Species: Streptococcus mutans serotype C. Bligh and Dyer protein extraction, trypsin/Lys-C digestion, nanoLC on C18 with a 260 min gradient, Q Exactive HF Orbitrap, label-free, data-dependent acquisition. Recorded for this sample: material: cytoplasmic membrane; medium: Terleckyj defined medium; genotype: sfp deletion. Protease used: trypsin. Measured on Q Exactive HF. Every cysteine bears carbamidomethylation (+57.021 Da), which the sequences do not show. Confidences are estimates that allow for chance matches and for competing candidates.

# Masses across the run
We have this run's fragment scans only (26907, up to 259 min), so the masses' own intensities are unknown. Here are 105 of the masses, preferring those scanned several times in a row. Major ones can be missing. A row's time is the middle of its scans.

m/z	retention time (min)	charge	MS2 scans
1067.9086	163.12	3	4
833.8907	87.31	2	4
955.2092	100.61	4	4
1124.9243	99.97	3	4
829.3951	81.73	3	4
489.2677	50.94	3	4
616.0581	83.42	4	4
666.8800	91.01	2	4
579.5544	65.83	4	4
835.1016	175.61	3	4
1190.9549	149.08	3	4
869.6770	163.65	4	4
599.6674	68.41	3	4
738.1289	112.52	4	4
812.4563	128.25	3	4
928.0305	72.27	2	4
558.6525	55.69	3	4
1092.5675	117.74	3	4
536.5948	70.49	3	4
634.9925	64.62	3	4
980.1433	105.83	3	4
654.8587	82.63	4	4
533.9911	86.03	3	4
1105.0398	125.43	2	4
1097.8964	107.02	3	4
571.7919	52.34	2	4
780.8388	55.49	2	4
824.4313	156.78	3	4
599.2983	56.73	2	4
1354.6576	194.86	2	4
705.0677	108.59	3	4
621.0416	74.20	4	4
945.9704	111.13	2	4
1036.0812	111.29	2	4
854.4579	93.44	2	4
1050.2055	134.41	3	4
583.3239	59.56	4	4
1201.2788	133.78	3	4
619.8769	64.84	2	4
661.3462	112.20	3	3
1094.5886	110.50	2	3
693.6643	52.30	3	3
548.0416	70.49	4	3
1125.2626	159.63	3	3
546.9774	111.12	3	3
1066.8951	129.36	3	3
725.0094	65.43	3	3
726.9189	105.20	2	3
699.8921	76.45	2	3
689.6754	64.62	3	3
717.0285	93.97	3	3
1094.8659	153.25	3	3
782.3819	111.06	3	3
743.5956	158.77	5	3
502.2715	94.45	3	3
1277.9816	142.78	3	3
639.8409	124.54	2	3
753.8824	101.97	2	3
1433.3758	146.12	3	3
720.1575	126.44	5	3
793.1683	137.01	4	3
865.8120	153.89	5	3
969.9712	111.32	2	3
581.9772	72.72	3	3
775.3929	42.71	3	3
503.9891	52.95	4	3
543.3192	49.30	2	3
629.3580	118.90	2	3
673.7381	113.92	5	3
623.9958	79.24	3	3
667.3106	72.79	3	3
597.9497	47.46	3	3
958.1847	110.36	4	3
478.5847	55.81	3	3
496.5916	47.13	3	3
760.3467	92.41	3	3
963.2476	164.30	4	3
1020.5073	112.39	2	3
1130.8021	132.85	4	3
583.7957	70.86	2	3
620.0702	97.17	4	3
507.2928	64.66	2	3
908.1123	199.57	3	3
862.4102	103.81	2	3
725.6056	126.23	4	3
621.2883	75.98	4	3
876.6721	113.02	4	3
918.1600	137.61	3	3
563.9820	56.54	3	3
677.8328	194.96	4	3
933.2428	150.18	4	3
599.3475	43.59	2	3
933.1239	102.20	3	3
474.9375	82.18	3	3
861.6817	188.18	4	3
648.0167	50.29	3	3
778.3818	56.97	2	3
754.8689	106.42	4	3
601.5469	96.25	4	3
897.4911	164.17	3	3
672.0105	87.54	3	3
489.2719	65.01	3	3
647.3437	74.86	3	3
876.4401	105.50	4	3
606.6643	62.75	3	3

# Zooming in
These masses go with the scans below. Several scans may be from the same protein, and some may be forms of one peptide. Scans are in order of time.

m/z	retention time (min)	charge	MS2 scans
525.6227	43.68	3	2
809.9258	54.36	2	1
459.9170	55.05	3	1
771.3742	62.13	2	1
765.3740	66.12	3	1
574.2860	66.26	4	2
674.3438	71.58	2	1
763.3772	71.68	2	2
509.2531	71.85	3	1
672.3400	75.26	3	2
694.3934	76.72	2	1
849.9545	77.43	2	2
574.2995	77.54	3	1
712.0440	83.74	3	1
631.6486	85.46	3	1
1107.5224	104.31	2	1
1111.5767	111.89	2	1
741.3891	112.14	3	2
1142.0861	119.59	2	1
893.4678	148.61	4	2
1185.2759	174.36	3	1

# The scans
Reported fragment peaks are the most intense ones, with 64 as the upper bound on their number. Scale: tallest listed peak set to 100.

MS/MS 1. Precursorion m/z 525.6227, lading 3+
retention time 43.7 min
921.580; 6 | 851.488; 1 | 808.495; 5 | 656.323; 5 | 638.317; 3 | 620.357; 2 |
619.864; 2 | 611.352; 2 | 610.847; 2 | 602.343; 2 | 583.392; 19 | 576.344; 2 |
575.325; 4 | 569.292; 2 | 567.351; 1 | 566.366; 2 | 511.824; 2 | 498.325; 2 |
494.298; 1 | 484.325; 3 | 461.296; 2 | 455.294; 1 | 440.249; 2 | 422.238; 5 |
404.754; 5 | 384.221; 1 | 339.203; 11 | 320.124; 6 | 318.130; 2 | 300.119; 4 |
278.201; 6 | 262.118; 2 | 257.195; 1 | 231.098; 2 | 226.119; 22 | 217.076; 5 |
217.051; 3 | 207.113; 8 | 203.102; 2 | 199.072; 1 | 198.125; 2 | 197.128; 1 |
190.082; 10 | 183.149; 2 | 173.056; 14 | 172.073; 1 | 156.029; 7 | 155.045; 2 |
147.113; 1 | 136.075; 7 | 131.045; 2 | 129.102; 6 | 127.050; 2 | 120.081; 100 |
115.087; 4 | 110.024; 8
Matched peaks: imm. F at 120.081; b(2)++ at 129.102; y(2)-H2O+ at 172.073; y(2)-NH3+ at 173.056; y(2)+ at 190.082; int. VP at 197.128; int. PQ-CO at 198.125; int. TE-CO at 203.102; int. PQ at 226.119; int. TE at 231.098; b(2)+ at 257.195; int. FN at 262.118; int. TES-H2O at 300.119; int. TES at 318.130; y(3)-NH3+ at 320.124; int. PQL at 339.203; b(7)++ at 404.754; int. PQLT at 440.249; int. KQVV at 455.294; b(8)++ at 461.296; b(4)+ at 484.325; b(9)++ at 511.824; b(5)-NH3+ at 566.366; int. PQLTE at 569.292; b(10)++ at 576.344; b(5)+ at 583.392; b(11)-H2O++ at 610.847; b(11)-NH3++ at 611.352; b(11)++ at 619.864; int. PQLTES at 656.323; b(7)+ at 808.495; b(8)+ at 921.580
Suggested sequence: KKQVVPQLTESFNG, probability 99%
Source protein: Probable manganese-dependent inorganic pyrophosphatase (ppaC, O68579)

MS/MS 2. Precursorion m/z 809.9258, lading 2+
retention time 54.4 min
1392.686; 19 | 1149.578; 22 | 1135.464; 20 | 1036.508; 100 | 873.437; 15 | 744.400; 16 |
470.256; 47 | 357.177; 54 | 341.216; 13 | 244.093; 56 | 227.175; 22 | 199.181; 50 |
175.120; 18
Matched peaks: a(2)+ at 199.181; b(2)+ at 227.175; int. NE at 244.093; b(3)+ at 341.216; int. INE at 357.177; b(4)+ at 470.256; y(7)+ at 744.400; y(8)+ at 873.437; y(9)+ at 1036.508; y(10)+ at 1149.578; y(12)+ at 1392.686
Suggested sequence: IINEIYENGNALQK, probability 90%
Source protein: Ribonucleoside-diphosphate reductase subunit beta (nrdG, Q8DV43)

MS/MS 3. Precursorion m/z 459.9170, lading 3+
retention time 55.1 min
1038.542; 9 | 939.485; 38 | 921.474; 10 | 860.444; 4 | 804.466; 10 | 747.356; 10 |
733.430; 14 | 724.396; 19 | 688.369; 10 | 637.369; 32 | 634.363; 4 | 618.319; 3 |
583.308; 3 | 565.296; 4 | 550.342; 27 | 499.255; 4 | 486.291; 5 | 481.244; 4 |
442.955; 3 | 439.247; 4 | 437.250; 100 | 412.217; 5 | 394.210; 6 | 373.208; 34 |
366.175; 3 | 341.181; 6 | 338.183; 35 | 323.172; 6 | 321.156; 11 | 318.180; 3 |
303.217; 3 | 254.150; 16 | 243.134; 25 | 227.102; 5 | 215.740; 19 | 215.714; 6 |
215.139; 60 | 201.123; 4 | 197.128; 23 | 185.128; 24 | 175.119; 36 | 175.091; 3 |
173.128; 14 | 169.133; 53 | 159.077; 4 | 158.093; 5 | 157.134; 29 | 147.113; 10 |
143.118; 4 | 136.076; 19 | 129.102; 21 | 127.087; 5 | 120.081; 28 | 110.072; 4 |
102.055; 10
Matched peaks: imm. E at 102.055; imm. Y at 136.076; y(1)-NH3+ at 158.093; int. SA at 159.077; int. PV-CO at 169.133; int. SI-CO at 173.128; y(1)+ at 175.119; int. PV at 197.128; int. SI at 201.123; a(2)+ at 215.139; int. EP at 227.102; b(2)+ at 243.134; int. PVG at 254.150; y(2)-NH3+ at 321.156; y(2)+ at 338.183; int. PVGS at 341.181; int. PVGSA at 412.217; y(3)+ at 437.250; y(4)+ at 550.342; b(6)-H2O+ at 565.296; b(6)+ at 583.308; y(5)+ at 637.369; y(6)+ at 724.396; y(9)-H2O+ at 921.474; y(9)+ at 939.485; y(10)+ at 1038.542
Suggested sequence: LEPVGSASSIVYR, probability 99%
Source protein: Probable manganese-dependent inorganic pyrophosphatase (ppaC, O68579)

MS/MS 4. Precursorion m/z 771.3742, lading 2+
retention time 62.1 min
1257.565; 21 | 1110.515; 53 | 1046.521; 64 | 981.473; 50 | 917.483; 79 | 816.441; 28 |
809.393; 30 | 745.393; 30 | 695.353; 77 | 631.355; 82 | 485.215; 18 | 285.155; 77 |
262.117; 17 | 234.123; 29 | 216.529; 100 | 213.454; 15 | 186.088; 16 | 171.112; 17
Matched peaks: b(2)+ at 171.112; int. AN at 186.088; int. NF-CO at 234.123; int. NF at 262.117; b(3)+ at 285.155; y(3)+ at 485.215; y(5)-CH4SO+ at 631.355; y(5)+ at 695.353; y(6)-CH4SO+ at 745.393; y(6)+ at 809.393; y(8)-CH4SO+ at 917.483; y(8)+ at 981.473; y(9)-CH4SO+ at 1046.521; y(9)+ at 1110.515; y(10)+ at 1257.565
Suggested sequence: VANFETANPLYM[Oxidation]R, probability 99%
Source protein: Probable manganese-dependent inorganic pyrophosphatase (ppaC, O68579)

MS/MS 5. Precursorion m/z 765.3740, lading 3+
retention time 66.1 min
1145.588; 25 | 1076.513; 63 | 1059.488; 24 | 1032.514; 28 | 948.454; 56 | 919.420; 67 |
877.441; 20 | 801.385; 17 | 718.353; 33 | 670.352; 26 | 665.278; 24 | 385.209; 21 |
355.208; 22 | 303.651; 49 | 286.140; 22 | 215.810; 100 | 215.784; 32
Matched peaks: y(3)+ at 355.208; b(6)+ at 665.278; y(6)+ at 670.352; y(7)+ at 801.385; b(8)+ at 877.441; y(8)+ at 948.454; y(9)-NH3+ at 1059.488; y(9)+ at 1076.513
Suggested sequence: TPHEEAVLNNIQFMESVHAK, probability 90%
Source protein: Ribonucleoside-diphosphate reductase subunit beta (nrdG, Q8DV43)

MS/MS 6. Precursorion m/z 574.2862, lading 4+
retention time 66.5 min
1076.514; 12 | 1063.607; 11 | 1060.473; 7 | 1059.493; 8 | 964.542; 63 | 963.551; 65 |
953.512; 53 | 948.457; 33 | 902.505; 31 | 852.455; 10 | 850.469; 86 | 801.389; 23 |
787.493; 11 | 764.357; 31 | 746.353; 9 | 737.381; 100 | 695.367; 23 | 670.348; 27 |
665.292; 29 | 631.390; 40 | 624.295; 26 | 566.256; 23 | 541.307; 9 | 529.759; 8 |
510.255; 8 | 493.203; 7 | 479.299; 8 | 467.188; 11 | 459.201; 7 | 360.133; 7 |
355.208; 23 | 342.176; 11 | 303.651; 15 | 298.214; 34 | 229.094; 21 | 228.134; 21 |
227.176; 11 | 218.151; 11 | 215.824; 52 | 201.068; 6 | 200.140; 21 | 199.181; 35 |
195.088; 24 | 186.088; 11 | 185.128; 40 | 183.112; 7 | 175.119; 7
Same neutral mass as scan 5, at another charge and at about the same time. Recurring here: that scan's b(6)+, y(3)+, y(6)+, y(7)+, y(8)+ and y(9)+.
Matched peaks: y(2)-H2O+ at 200.140; y(2)+ at 218.151; y(3)+ at 355.208; y(9)-H2O++ at 529.759; y(5)+ at 541.307; b(6)+ at 665.292; y(6)+ at 670.348; b(7)+ at 764.357; y(7)+ at 801.389; y(8)+ at 948.457; y(9)-NH3+ at 1059.493; y(9)+ at 1076.514
Suggested sequence: TPHEEAVLNNIQFMESVHAK, probability 90%
Source protein: Ribonucleoside-diphosphate reductase subunit beta (nrdG, Q8DV43)
Probably co-isolated: ANLNNMVIGVSEGFKK, 3+, precursor 574.31. Ions: b(2)+ at 186.088; y(4)+ at 479.299; y(6)+ at 695.367; y(9)+ at 964.542; y(10)+ at 1063.607

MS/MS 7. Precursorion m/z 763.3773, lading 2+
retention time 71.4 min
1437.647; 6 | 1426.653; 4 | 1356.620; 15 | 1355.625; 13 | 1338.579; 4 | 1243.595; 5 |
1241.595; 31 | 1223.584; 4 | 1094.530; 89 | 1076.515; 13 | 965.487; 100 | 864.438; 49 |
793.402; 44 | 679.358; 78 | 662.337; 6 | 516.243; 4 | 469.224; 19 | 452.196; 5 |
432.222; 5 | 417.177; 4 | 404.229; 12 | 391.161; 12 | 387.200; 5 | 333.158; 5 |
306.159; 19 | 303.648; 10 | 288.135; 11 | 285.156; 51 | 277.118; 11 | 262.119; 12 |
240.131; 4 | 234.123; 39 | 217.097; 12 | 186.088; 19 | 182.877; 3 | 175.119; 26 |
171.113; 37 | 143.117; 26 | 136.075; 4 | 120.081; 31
Relative to scan 4, the neutral mass is about 15.99 Da lighter. Shared peaks include scan 4's b(2)+ and b(3)+. Moved by the same mass: that scan's y(3)+ to 469.224, y(5)+ to 679.358, y(6)+ to 793.402, y(8)+ to 965.487, y(9)+ to 1094.530.
Matched peaks: imm. F at 120.081; imm. Y at 136.075; a(2)+ at 143.117; b(2)+ at 171.113; y(1)+ at 175.119; int. AN at 186.088; int. NF-CO at 234.123; int. NF at 262.119; int. FE at 277.118; b(3)+ at 285.156; y(2)+ at 306.159; int. ANF at 333.158; int. NFE at 391.161; a(4)+ at 404.229; b(4)+ at 432.222; y(3)-NH3+ at 452.196; y(3)+ at 469.224; y(5)-NH3+ at 662.337; y(5)+ at 679.358; y(6)+ at 793.402; y(7)+ at 864.438; y(8)+ at 965.487; y(9)-H2O+ at 1076.515; y(9)+ at 1094.530; y(10)-H2O+ at 1223.584; y(10)+ at 1241.595
Suggested sequence: VANFETANPLYMR, probability 99%
Source protein: Probable manganese-dependent inorganic pyrophosphatase (ppaC, O68579)

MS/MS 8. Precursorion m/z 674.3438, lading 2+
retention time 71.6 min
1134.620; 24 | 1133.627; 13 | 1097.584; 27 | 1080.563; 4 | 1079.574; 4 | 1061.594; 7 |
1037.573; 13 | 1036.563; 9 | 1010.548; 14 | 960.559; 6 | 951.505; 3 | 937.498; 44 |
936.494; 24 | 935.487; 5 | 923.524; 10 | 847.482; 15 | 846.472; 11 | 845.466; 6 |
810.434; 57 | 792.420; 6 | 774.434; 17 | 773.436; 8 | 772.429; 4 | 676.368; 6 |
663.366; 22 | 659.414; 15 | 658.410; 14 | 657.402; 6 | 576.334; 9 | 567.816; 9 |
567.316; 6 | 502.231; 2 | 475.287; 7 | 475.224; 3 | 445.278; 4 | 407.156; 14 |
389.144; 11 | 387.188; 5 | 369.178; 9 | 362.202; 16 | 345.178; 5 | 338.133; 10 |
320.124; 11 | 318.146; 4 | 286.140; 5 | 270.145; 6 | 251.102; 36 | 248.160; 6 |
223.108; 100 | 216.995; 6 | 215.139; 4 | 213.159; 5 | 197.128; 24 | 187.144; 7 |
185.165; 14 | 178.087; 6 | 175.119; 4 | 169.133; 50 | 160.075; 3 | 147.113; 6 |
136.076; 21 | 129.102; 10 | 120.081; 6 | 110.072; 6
Matched peaks: imm. F at 120.081; y(1)-H2O+ at 129.102; imm. Y at 136.076; y(1)+ at 147.113; int. TL-CO at 187.144; int. TL-H2O at 197.128; int. TL at 215.139; a(2)+ at 223.108; y(2)+ at 248.160; b(2)+ at 251.102; b(3)-H2O+ at 320.124; b(3)+ at 338.133; y(3)-NH3+ at 345.178; y(3)+ at 362.202; b(4)-H2O+ at 407.156; y(4)+ at 475.287; y(5)+ at 576.334; y(6)+ at 663.366; y(7)-H2O+ at 792.420; y(7)+ at 810.434; y(8)+ at 923.524; y(9)+ at 1010.548; y(10)-H2O+ at 1079.574; y(10)-NH3+ at 1080.563; y(10)+ at 1097.584
Suggested sequence: SYSSIFSTLNTK, probability 99%
Source protein: Ribonucleoside-diphosphate reductase subunit beta (nrdG, Q8DV43)

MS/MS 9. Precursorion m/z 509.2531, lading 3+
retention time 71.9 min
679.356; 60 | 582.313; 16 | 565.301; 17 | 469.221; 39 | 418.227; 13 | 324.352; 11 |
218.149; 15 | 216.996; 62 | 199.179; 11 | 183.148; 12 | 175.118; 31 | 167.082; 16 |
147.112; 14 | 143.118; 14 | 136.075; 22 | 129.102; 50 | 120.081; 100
The same neutral mass as scan 7, at another charge and at about the same time. Recurring here: scan 7's y(1)+, y(3)+ and y(5)+.
Matched peaks: imm. F at 120.081; imm. Y at 136.075; a(2)+ at 143.118; y(1)+ at 175.118; y(3)+ at 469.221; y(4)+ at 582.313; y(5)+ at 679.356
Suggested sequence: VANFETANPLYMR, probability 90%
Source protein: Probable manganese-dependent inorganic pyrophosphatase (ppaC, O68579)

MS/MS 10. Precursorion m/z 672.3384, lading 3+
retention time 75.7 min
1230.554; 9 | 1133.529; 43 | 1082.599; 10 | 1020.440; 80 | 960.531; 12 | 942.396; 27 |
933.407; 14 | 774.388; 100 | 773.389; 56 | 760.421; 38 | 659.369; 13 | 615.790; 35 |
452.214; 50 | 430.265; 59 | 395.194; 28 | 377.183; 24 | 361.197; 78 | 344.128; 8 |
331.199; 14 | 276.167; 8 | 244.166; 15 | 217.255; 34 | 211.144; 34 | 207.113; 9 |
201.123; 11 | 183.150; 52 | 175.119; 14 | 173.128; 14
Matched peaks: y(1)+ at 175.119; y(2)+ at 361.197; y(10)++ at 615.790; y(7)+ at 933.407; y(8)+ at 1020.440; b(9)+ at 1082.599; y(9)+ at 1133.529
Suggested sequence: WLDTRIPLSNDLDDWR, probability 90%
Source protein: Ribonucleoside-diphosphate reductase subunit beta (nrdG, Q8DV43)

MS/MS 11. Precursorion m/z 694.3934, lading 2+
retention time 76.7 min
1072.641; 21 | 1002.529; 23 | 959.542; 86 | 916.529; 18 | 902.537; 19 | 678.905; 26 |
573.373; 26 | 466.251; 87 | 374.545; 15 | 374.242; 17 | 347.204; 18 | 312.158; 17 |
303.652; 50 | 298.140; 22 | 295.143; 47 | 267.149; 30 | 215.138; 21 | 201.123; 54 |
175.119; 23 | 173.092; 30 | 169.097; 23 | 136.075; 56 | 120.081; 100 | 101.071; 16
Matched peaks: b(2)-H2O+ at 169.097; y(1)+ at 175.119; b(3)-H2O+ at 298.140; y(3)+ at 347.204; y(5)+ at 573.373; y(8)+ at 902.537; y(9)+ at 959.542; y(10)+ at 1072.641
Suggested sequence: VSELGDTILIATR, probability 99%
Source protein: dITP/XTP pyrophosphatase (SMU_1717c, Q8DSQ6)

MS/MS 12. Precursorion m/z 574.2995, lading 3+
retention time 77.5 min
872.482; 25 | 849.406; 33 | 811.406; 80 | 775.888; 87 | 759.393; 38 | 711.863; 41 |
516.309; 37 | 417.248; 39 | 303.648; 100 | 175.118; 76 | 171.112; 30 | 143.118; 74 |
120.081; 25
Matched peaks: a(2)+ at 143.118; b(2)+ at 171.112; y(1)+ at 175.118; y(3)+ at 417.248; y(4)+ at 516.309; y(12)++ at 711.863; y(6)+ at 759.393; y(13)++ at 775.888; y(14)++ at 811.406; b(8)+ at 849.406; y(7)+ at 872.482
Suggested sequence: VAQVNTVDINEVLER + a sodium ion in place of a proton (+21.982 Da) (site open), probability 90%
Source protein: Probable manganese-dependent inorganic pyrophosphatase (ppaC, O68579)

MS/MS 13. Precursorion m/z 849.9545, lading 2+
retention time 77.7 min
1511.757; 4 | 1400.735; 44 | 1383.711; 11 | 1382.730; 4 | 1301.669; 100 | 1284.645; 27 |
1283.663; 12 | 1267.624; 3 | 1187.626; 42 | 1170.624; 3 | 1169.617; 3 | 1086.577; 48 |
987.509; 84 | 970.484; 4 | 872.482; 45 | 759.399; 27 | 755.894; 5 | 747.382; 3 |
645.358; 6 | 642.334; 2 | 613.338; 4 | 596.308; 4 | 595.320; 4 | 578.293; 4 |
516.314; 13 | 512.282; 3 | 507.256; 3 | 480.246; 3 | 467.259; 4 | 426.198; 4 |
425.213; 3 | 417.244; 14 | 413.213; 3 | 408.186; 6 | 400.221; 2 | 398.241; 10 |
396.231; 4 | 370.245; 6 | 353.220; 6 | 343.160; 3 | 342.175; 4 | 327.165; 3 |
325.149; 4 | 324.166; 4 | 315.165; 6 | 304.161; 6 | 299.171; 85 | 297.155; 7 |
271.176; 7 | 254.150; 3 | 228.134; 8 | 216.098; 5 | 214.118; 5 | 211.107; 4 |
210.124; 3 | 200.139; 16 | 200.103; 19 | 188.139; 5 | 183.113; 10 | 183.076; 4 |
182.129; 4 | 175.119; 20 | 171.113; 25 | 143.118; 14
Against scan 12, this peptide measures about 21.98 Da lighter. The peaks in common include scan 12's b(2)+, y(1)+, y(3)+, y(4)+, y(6)+ and y(7)+.
Matched peaks: a(2)+ at 143.118; b(2)+ at 171.113; y(1)+ at 175.119; int. AQ at 200.103; int. QV-CO at 200.139; int. VN at 214.118; int. NT at 216.098; int. QV at 228.134; a(3)+ at 271.176; int. VNT-H2O at 297.155; b(3)+ at 299.171; y(2)+ at 304.161; int. VNT at 315.165; int. QVN at 342.175; int. DIN at 343.160; a(4)+ at 370.245; b(4)+ at 398.241; y(3)-NH3+ at 400.221; int. AQVN at 413.213; y(3)+ at 417.244; b(5)+ at 512.282; y(4)+ at 516.314; b(6)-H2O+ at 595.320; b(6)-NH3+ at 596.308; y(11)-H2O++ at 642.334; y(5)+ at 645.358; y(13)-H2O++ at 755.894; y(6)+ at 759.399; y(7)+ at 872.482; y(8)-NH3+ at 970.484; y(8)+ at 987.509; y(9)+ at 1086.577; y(10)-H2O+ at 1169.617; y(10)-H2O+ iso1 at 1170.624; y(10)+ at 1187.626; y(11)-H2O+ at 1283.663; y(11)-NH3+ at 1284.645; y(11)+ at 1301.669; y(12)-H2O+ at 1382.730; y(12)-NH3+ at 1383.711; y(12)+ at 1400.735; y(13)-NH3+ at 1511.757
Suggested sequence: VAQVNTVDINEVLER, probability 99%
Source protein: Probable manganese-dependent inorganic pyrophosphatase (ppaC, O68579)

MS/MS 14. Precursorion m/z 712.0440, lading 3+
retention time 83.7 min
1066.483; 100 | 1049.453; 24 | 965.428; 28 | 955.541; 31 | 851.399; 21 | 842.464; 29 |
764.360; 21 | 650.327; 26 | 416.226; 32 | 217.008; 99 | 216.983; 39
Matched peaks: y(4)+ at 416.226; y(6)+ at 650.327; y(7)+ at 764.360; b(8)+ at 842.464; y(8)+ at 851.399; b(9)+ at 955.541; y(9)+ at 965.428; y(10)-NH3+ at 1049.453; y(10)+ at 1066.483
Suggested sequence: LKTGDVVEIITNSNSFGPSR, probability 90%
Source protein: GTP diphosphokinase (IGS65_007020, A0AAX1K114)

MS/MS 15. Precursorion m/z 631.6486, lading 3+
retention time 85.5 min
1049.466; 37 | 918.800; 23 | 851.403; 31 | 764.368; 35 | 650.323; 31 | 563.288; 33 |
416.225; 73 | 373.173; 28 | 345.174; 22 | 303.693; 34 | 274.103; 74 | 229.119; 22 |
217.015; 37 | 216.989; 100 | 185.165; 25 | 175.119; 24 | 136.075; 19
Against scan 14, this peptide measures about 241.19 Da lighter. Recurring here: that scan's y(4)+, y(6)+, y(7)+ and y(8)+.
Matched peaks: y(1)+ at 175.119; int. VE at 229.119; b(3)+ at 274.103; a(4)+ at 345.174; b(4)+ at 373.173; y(4)+ at 416.225; y(5)+ at 563.288; y(6)+ at 650.323; y(7)+ at 764.368; y(8)+ at 851.403; y(10)-NH3+ at 1049.466
Suggested sequence: TGDVVEIITNSNSFGPSR, probability 90%
Source protein: GTP diphosphokinase (IGS65_007020, A0AAX1K114)

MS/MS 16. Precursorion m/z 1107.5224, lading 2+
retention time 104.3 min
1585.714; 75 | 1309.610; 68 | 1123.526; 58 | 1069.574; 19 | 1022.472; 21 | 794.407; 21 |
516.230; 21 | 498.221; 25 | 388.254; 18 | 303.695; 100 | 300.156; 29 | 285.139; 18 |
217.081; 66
Matched peaks: b(2)+ at 217.081; int. IEG at 300.156; y(3)+ at 388.254; b(5)-H2O+ at 498.221; b(5)+ at 516.230; y(6)+ at 794.407; y(8)+ at 1022.472; y(9)+ at 1123.526; y(10)+ at 1309.610; y(12)+ at 1585.714
Suggested sequence: SEIEGIFEWTNNNEYLQK, probability 90%
Source protein: Ribonucleoside-diphosphate reductase subunit beta (nrdG, Q8DV43)

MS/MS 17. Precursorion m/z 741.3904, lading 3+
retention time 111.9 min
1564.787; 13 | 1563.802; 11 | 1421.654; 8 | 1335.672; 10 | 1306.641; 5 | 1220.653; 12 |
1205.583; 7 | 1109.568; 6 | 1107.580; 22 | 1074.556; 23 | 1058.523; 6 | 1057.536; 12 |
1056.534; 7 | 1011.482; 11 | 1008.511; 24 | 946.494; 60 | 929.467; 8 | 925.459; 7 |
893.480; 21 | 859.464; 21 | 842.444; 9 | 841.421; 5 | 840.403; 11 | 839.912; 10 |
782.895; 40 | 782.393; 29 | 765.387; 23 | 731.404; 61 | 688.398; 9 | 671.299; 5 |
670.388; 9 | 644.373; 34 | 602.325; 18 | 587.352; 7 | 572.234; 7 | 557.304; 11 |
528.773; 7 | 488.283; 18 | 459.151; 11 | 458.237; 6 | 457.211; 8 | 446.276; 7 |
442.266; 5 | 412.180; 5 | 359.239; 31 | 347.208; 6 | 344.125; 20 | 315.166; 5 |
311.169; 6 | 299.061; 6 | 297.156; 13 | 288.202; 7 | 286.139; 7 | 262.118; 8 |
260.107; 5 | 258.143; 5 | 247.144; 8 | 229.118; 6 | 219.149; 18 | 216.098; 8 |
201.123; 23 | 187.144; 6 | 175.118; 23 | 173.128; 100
Matched peaks: y(1)+ at 175.118; int. LD-CO at 201.123; int. QS at 216.098; a(2)+ at 219.149; int. LD at 229.118; b(2)+ at 247.144; int. MQ at 260.107; int. FGG at 262.118; int. GVE at 286.139; y(2)+ at 288.202; y(3)+ at 359.239; y(4)+ at 488.283; y(10)-H2O++ at 528.773; b(6)-H2O+ at 557.304; y(5)+ at 587.352; y(6)+ at 644.373; b(7)-H2O+ at 670.388; b(7)+ at 688.398; y(7)+ at 731.404; y(8)-NH3+ at 842.444; y(8)+ at 859.464; y(9)-NH3+ at 929.467; y(9)+ at 946.494; y(10)-H2O+ at 1056.534; y(10)-NH3+ at 1057.536; y(10)+ at 1074.556; y(11)+ at 1205.583; y(12)+ at 1306.641; y(13)+ at 1421.654
Suggested sequence: VFGGLTLLDTMQSQSGVEAIR, probability 99%
Source protein: Ribonucleoside-diphosphate reductase subunit beta (nrdG, Q8DV43)

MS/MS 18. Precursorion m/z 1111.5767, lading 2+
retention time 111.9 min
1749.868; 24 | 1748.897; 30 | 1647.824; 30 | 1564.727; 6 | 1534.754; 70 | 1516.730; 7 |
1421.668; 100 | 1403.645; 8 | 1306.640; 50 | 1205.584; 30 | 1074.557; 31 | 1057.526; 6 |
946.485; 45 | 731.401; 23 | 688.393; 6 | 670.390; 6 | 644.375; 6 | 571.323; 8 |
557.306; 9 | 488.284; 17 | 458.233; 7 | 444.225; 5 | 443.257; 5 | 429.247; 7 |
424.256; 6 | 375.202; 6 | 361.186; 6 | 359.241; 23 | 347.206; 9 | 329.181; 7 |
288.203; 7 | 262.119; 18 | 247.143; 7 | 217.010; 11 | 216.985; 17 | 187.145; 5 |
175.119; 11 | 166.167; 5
Same neutral mass as scan 17, at another charge and at about the same time. The peaks in common include scan 17's y(4)+, y(6)+, y(7)+, y(9)+, y(10)+, y(11)+, y(12)+ and y(13)+.
Matched peaks: y(1)+ at 175.119; b(2)+ at 247.143; int. FGG at 262.119; y(2)+ at 288.203; int. GGLT at 329.181; y(3)+ at 359.241; b(4)+ at 361.186; int. FGGL at 375.202; y(4)+ at 488.284; b(6)-H2O+ at 557.306; y(6)+ at 644.375; b(7)-H2O+ at 670.390; b(7)+ at 688.393; y(7)+ at 731.401; y(9)+ at 946.485; y(10)-NH3+ at 1057.526; y(10)+ at 1074.557; y(11)+ at 1205.584; y(12)+ at 1306.640; y(13)-H2O+ at 1403.645; y(13)+ at 1421.668; y(14)-H2O+ at 1516.730; y(14)+ at 1534.754; y(15)+ at 1647.824; y(16)+ at 1748.897
Suggested sequence: VFGGLTLLDTMQSQSGVEAIR, probability 99%
Source protein: Ribonucleoside-diphosphate reductase subunit beta (nrdG, Q8DV43)

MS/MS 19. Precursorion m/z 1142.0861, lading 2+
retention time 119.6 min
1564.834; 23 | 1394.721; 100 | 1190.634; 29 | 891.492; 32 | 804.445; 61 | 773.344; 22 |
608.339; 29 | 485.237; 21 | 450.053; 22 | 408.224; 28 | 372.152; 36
Matched peaks: b(4)+ at 372.152; y(3)+ at 408.224; b(5)+ at 485.237; y(5)+ at 608.339; b(8)-NH3+ at 773.344; y(8)+ at 891.492; y(11)+ at 1190.634; y(13)+ at 1394.721; y(15)+ at 1564.834
Suggested sequence: NEGALYAAVGFGELSPVTVFNK, probability 90%
Source protein: GTP diphosphokinase (IGS65_007020, A0AAX1K114)

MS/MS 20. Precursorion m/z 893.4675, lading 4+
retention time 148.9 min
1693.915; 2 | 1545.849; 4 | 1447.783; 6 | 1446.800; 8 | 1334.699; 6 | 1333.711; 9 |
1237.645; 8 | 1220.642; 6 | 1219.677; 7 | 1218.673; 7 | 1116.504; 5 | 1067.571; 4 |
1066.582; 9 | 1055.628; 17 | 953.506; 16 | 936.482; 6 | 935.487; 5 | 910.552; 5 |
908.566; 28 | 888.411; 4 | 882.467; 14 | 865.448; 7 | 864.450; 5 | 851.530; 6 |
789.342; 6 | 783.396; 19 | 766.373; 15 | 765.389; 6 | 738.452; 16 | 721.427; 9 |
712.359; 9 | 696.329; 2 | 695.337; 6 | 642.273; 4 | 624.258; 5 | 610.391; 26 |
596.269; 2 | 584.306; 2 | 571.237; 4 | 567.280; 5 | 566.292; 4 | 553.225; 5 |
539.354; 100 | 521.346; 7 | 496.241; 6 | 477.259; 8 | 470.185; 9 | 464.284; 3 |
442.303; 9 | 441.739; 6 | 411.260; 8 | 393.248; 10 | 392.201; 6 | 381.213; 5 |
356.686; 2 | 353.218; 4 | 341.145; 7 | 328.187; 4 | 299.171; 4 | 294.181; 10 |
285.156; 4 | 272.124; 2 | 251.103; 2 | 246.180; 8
Matched peaks: y(2)+ at 246.180; int. GVD at 272.124; int. LGN at 285.156; int. PPV at 294.181; b(3)+ at 299.171; int. VLD at 328.187; int. PNE at 341.145; b(4)-NH3+ at 381.213; int. PPVV at 393.248; y(4)+ at 442.303; int. PNEE at 470.185; b(5)-NH3+ at 496.241; y(5)+ at 539.354; b(6)-H2O+ at 566.292; b(6)-NH3+ at 567.280; int. PNEET at 571.237; b(6)+ at 584.306; y(6)+ at 610.391; int. PNEETA at 642.273; b(7)-NH3+ at 695.337; b(7)+ at 712.359; y(7)-NH3+ at 721.427; y(7)+ at 738.452; b(8)-H2O+ at 765.389; b(8)-NH3+ at 766.373; b(8)+ at 783.396; y(8)+ at 851.530; b(9)-H2O+ at 864.450; b(9)-NH3+ at 865.448; b(9)+ at 882.467; y(9)+ at 908.566; b(10)-H2O+ at 935.487; b(10)-NH3+ at 936.482; b(10)+ at 953.506; y(10)+ at 1055.628; b(11)+ at 1066.582; y(11)+ at 1218.673; y(11)+ iso1 at 1219.677; b(13)-NH3+ at 1220.642; b(13)+ at 1237.645; y(12)+ at 1333.711; b(14)+ at 1334.699; y(13)+ at 1446.800; y(14)+ at 1545.849
Suggested sequence: QLGVDAQAVALGNPNEETAFVLDYFGIQAPPVVK, probability 99%
Source protein: Probable manganese-dependent inorganic pyrophosphatase (ppaC, O68579)

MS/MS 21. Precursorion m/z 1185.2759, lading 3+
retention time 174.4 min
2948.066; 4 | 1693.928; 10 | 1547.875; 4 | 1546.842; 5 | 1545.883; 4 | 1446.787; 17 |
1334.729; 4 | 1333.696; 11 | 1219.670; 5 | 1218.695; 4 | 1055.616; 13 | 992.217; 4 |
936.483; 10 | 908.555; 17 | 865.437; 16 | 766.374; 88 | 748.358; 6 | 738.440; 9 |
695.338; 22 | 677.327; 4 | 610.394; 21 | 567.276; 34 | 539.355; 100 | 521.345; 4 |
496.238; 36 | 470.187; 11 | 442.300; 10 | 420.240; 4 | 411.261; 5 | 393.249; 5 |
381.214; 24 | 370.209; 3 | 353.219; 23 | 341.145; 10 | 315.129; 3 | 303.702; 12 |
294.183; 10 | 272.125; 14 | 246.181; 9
Relative to scan 20, the neutral mass is about 17.04 Da lighter. The peaks in common include that scan's y(5)+, y(6)+, y(7)+, y(9)+, y(10)+, y(11)+, y(12)+ and y(13)+. Moved by the same mass: scan 20's b(6)+ to 567.276, b(7)+ to 695.338, b(8)+ to 766.374, b(9)+ to 865.437, b(10)+ to 936.483.
Matched peaks: y(2)+ at 246.181; int. GVD at 272.125; int. PPV at 294.183; int. DAQ at 315.129; int. PNE at 341.145; a(4)+ at 353.219; int. AQAV at 370.209; b(4)+ at 381.214; int. PPVV at 393.249; y(4)+ at 442.300; int. PNEE at 470.187; b(5)+ at 496.238; y(5)+ at 539.355; b(6)+ at 567.276; y(6)+ at 610.394; b(7)-H2O+ at 677.327; b(7)+ at 695.338; y(7)+ at 738.440; b(8)-H2O+ at 748.358; b(8)+ at 766.374; b(9)+ at 865.437; y(9)+ at 908.555; b(10)+ at 936.483; y(10)+ at 1055.616; y(11)+ at 1218.695; y(12)+ at 1333.696; y(13)+ at 1446.787; y(14)+ at 1545.883
Suggested sequence: [Gln->pyro-Glu]-QLGVDAQAVALGNPNEETAFVLDYFGIQAPPVVK, probability 99%
Source protein: Probable manganese-dependent inorganic pyrophosphatase (ppaC, O68579)

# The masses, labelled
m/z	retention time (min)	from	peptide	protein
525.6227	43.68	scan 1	KKQVVPQLTESFNG	ppaC
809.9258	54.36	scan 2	IINEIYENGNALQK	nrdG
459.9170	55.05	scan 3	LEPVGSASSIVYR	ppaC
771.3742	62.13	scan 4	VANFETANPLYM[Oxidation]R	ppaC
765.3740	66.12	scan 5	TPHEEAVLNNIQFMESVHAK	nrdG
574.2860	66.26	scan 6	TPHEEAVLNNIQFMESVHAK	nrdG
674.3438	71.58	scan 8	SYSSIFSTLNTK	nrdG
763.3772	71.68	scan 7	VANFETANPLYMR	ppaC
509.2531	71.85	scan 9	VANFETANPLYMR	ppaC
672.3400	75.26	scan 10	WLDTRIPLSNDLDDWR	nrdG
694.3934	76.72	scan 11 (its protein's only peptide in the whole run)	VSELGDTILIATR	SMU_1717c (rests on one peptide)
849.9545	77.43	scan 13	VAQVNTVDINEVLER	ppaC
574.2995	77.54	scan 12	VAQVNTVDINEVLER, carrying a sodium ion in place of a proton (+21.982 Da) at an undetermined site	ppaC
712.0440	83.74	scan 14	LKTGDVVEIITNSNSFGPSR	GTP diphosphokinase (A0AAX1K114)
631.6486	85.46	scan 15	TGDVVEIITNSNSFGPSR	GTP diphosphokinase (A0AAX1K114)
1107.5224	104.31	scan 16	SEIEGIFEWTNNNEYLQK	nrdG
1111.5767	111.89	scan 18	VFGGLTLLDTMQSQSGVEAIR	nrdG
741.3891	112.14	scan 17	VFGGLTLLDTMQSQSGVEAIR	nrdG
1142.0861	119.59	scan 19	NEGALYAAVGFGELSPVTVFNK	GTP diphosphokinase (A0AAX1K114)
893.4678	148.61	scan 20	QLGVDAQAVALGNPNEETAFVLDYFGIQAPPVVK	ppaC
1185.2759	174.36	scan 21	[Gln->pyro-Glu]-QLGVDAQAVALGNPNEETAFVLDYFGIQAPPVVK	ppaC

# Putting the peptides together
- Scans 1, 3, 4, 7, 9, 12, 13, 20 and 21: 5 peptides of Probable manganese-dependent inorganic pyrophosphatase (ppaC, O68579). These scans cover residues 29-62, 101-126, 217-231 and 297-310 of its 310 residues.
- Scans 2, 5, 6, 8, 10, 16, 17 and 18: 6 peptides of Ribonucleoside-diphosphate reductase subunit beta (nrdG, Q8DV43). These scans cover residues 30-45, 58-78, 83-132 and 136-149 of its 319 residues.
- Scans 14, 15 and 19: 3 peptides of GTP diphosphokinase (IGS65_007020, A0AAX1K114). These scans cover residues 444-463 and 529-550 of its 740 residues.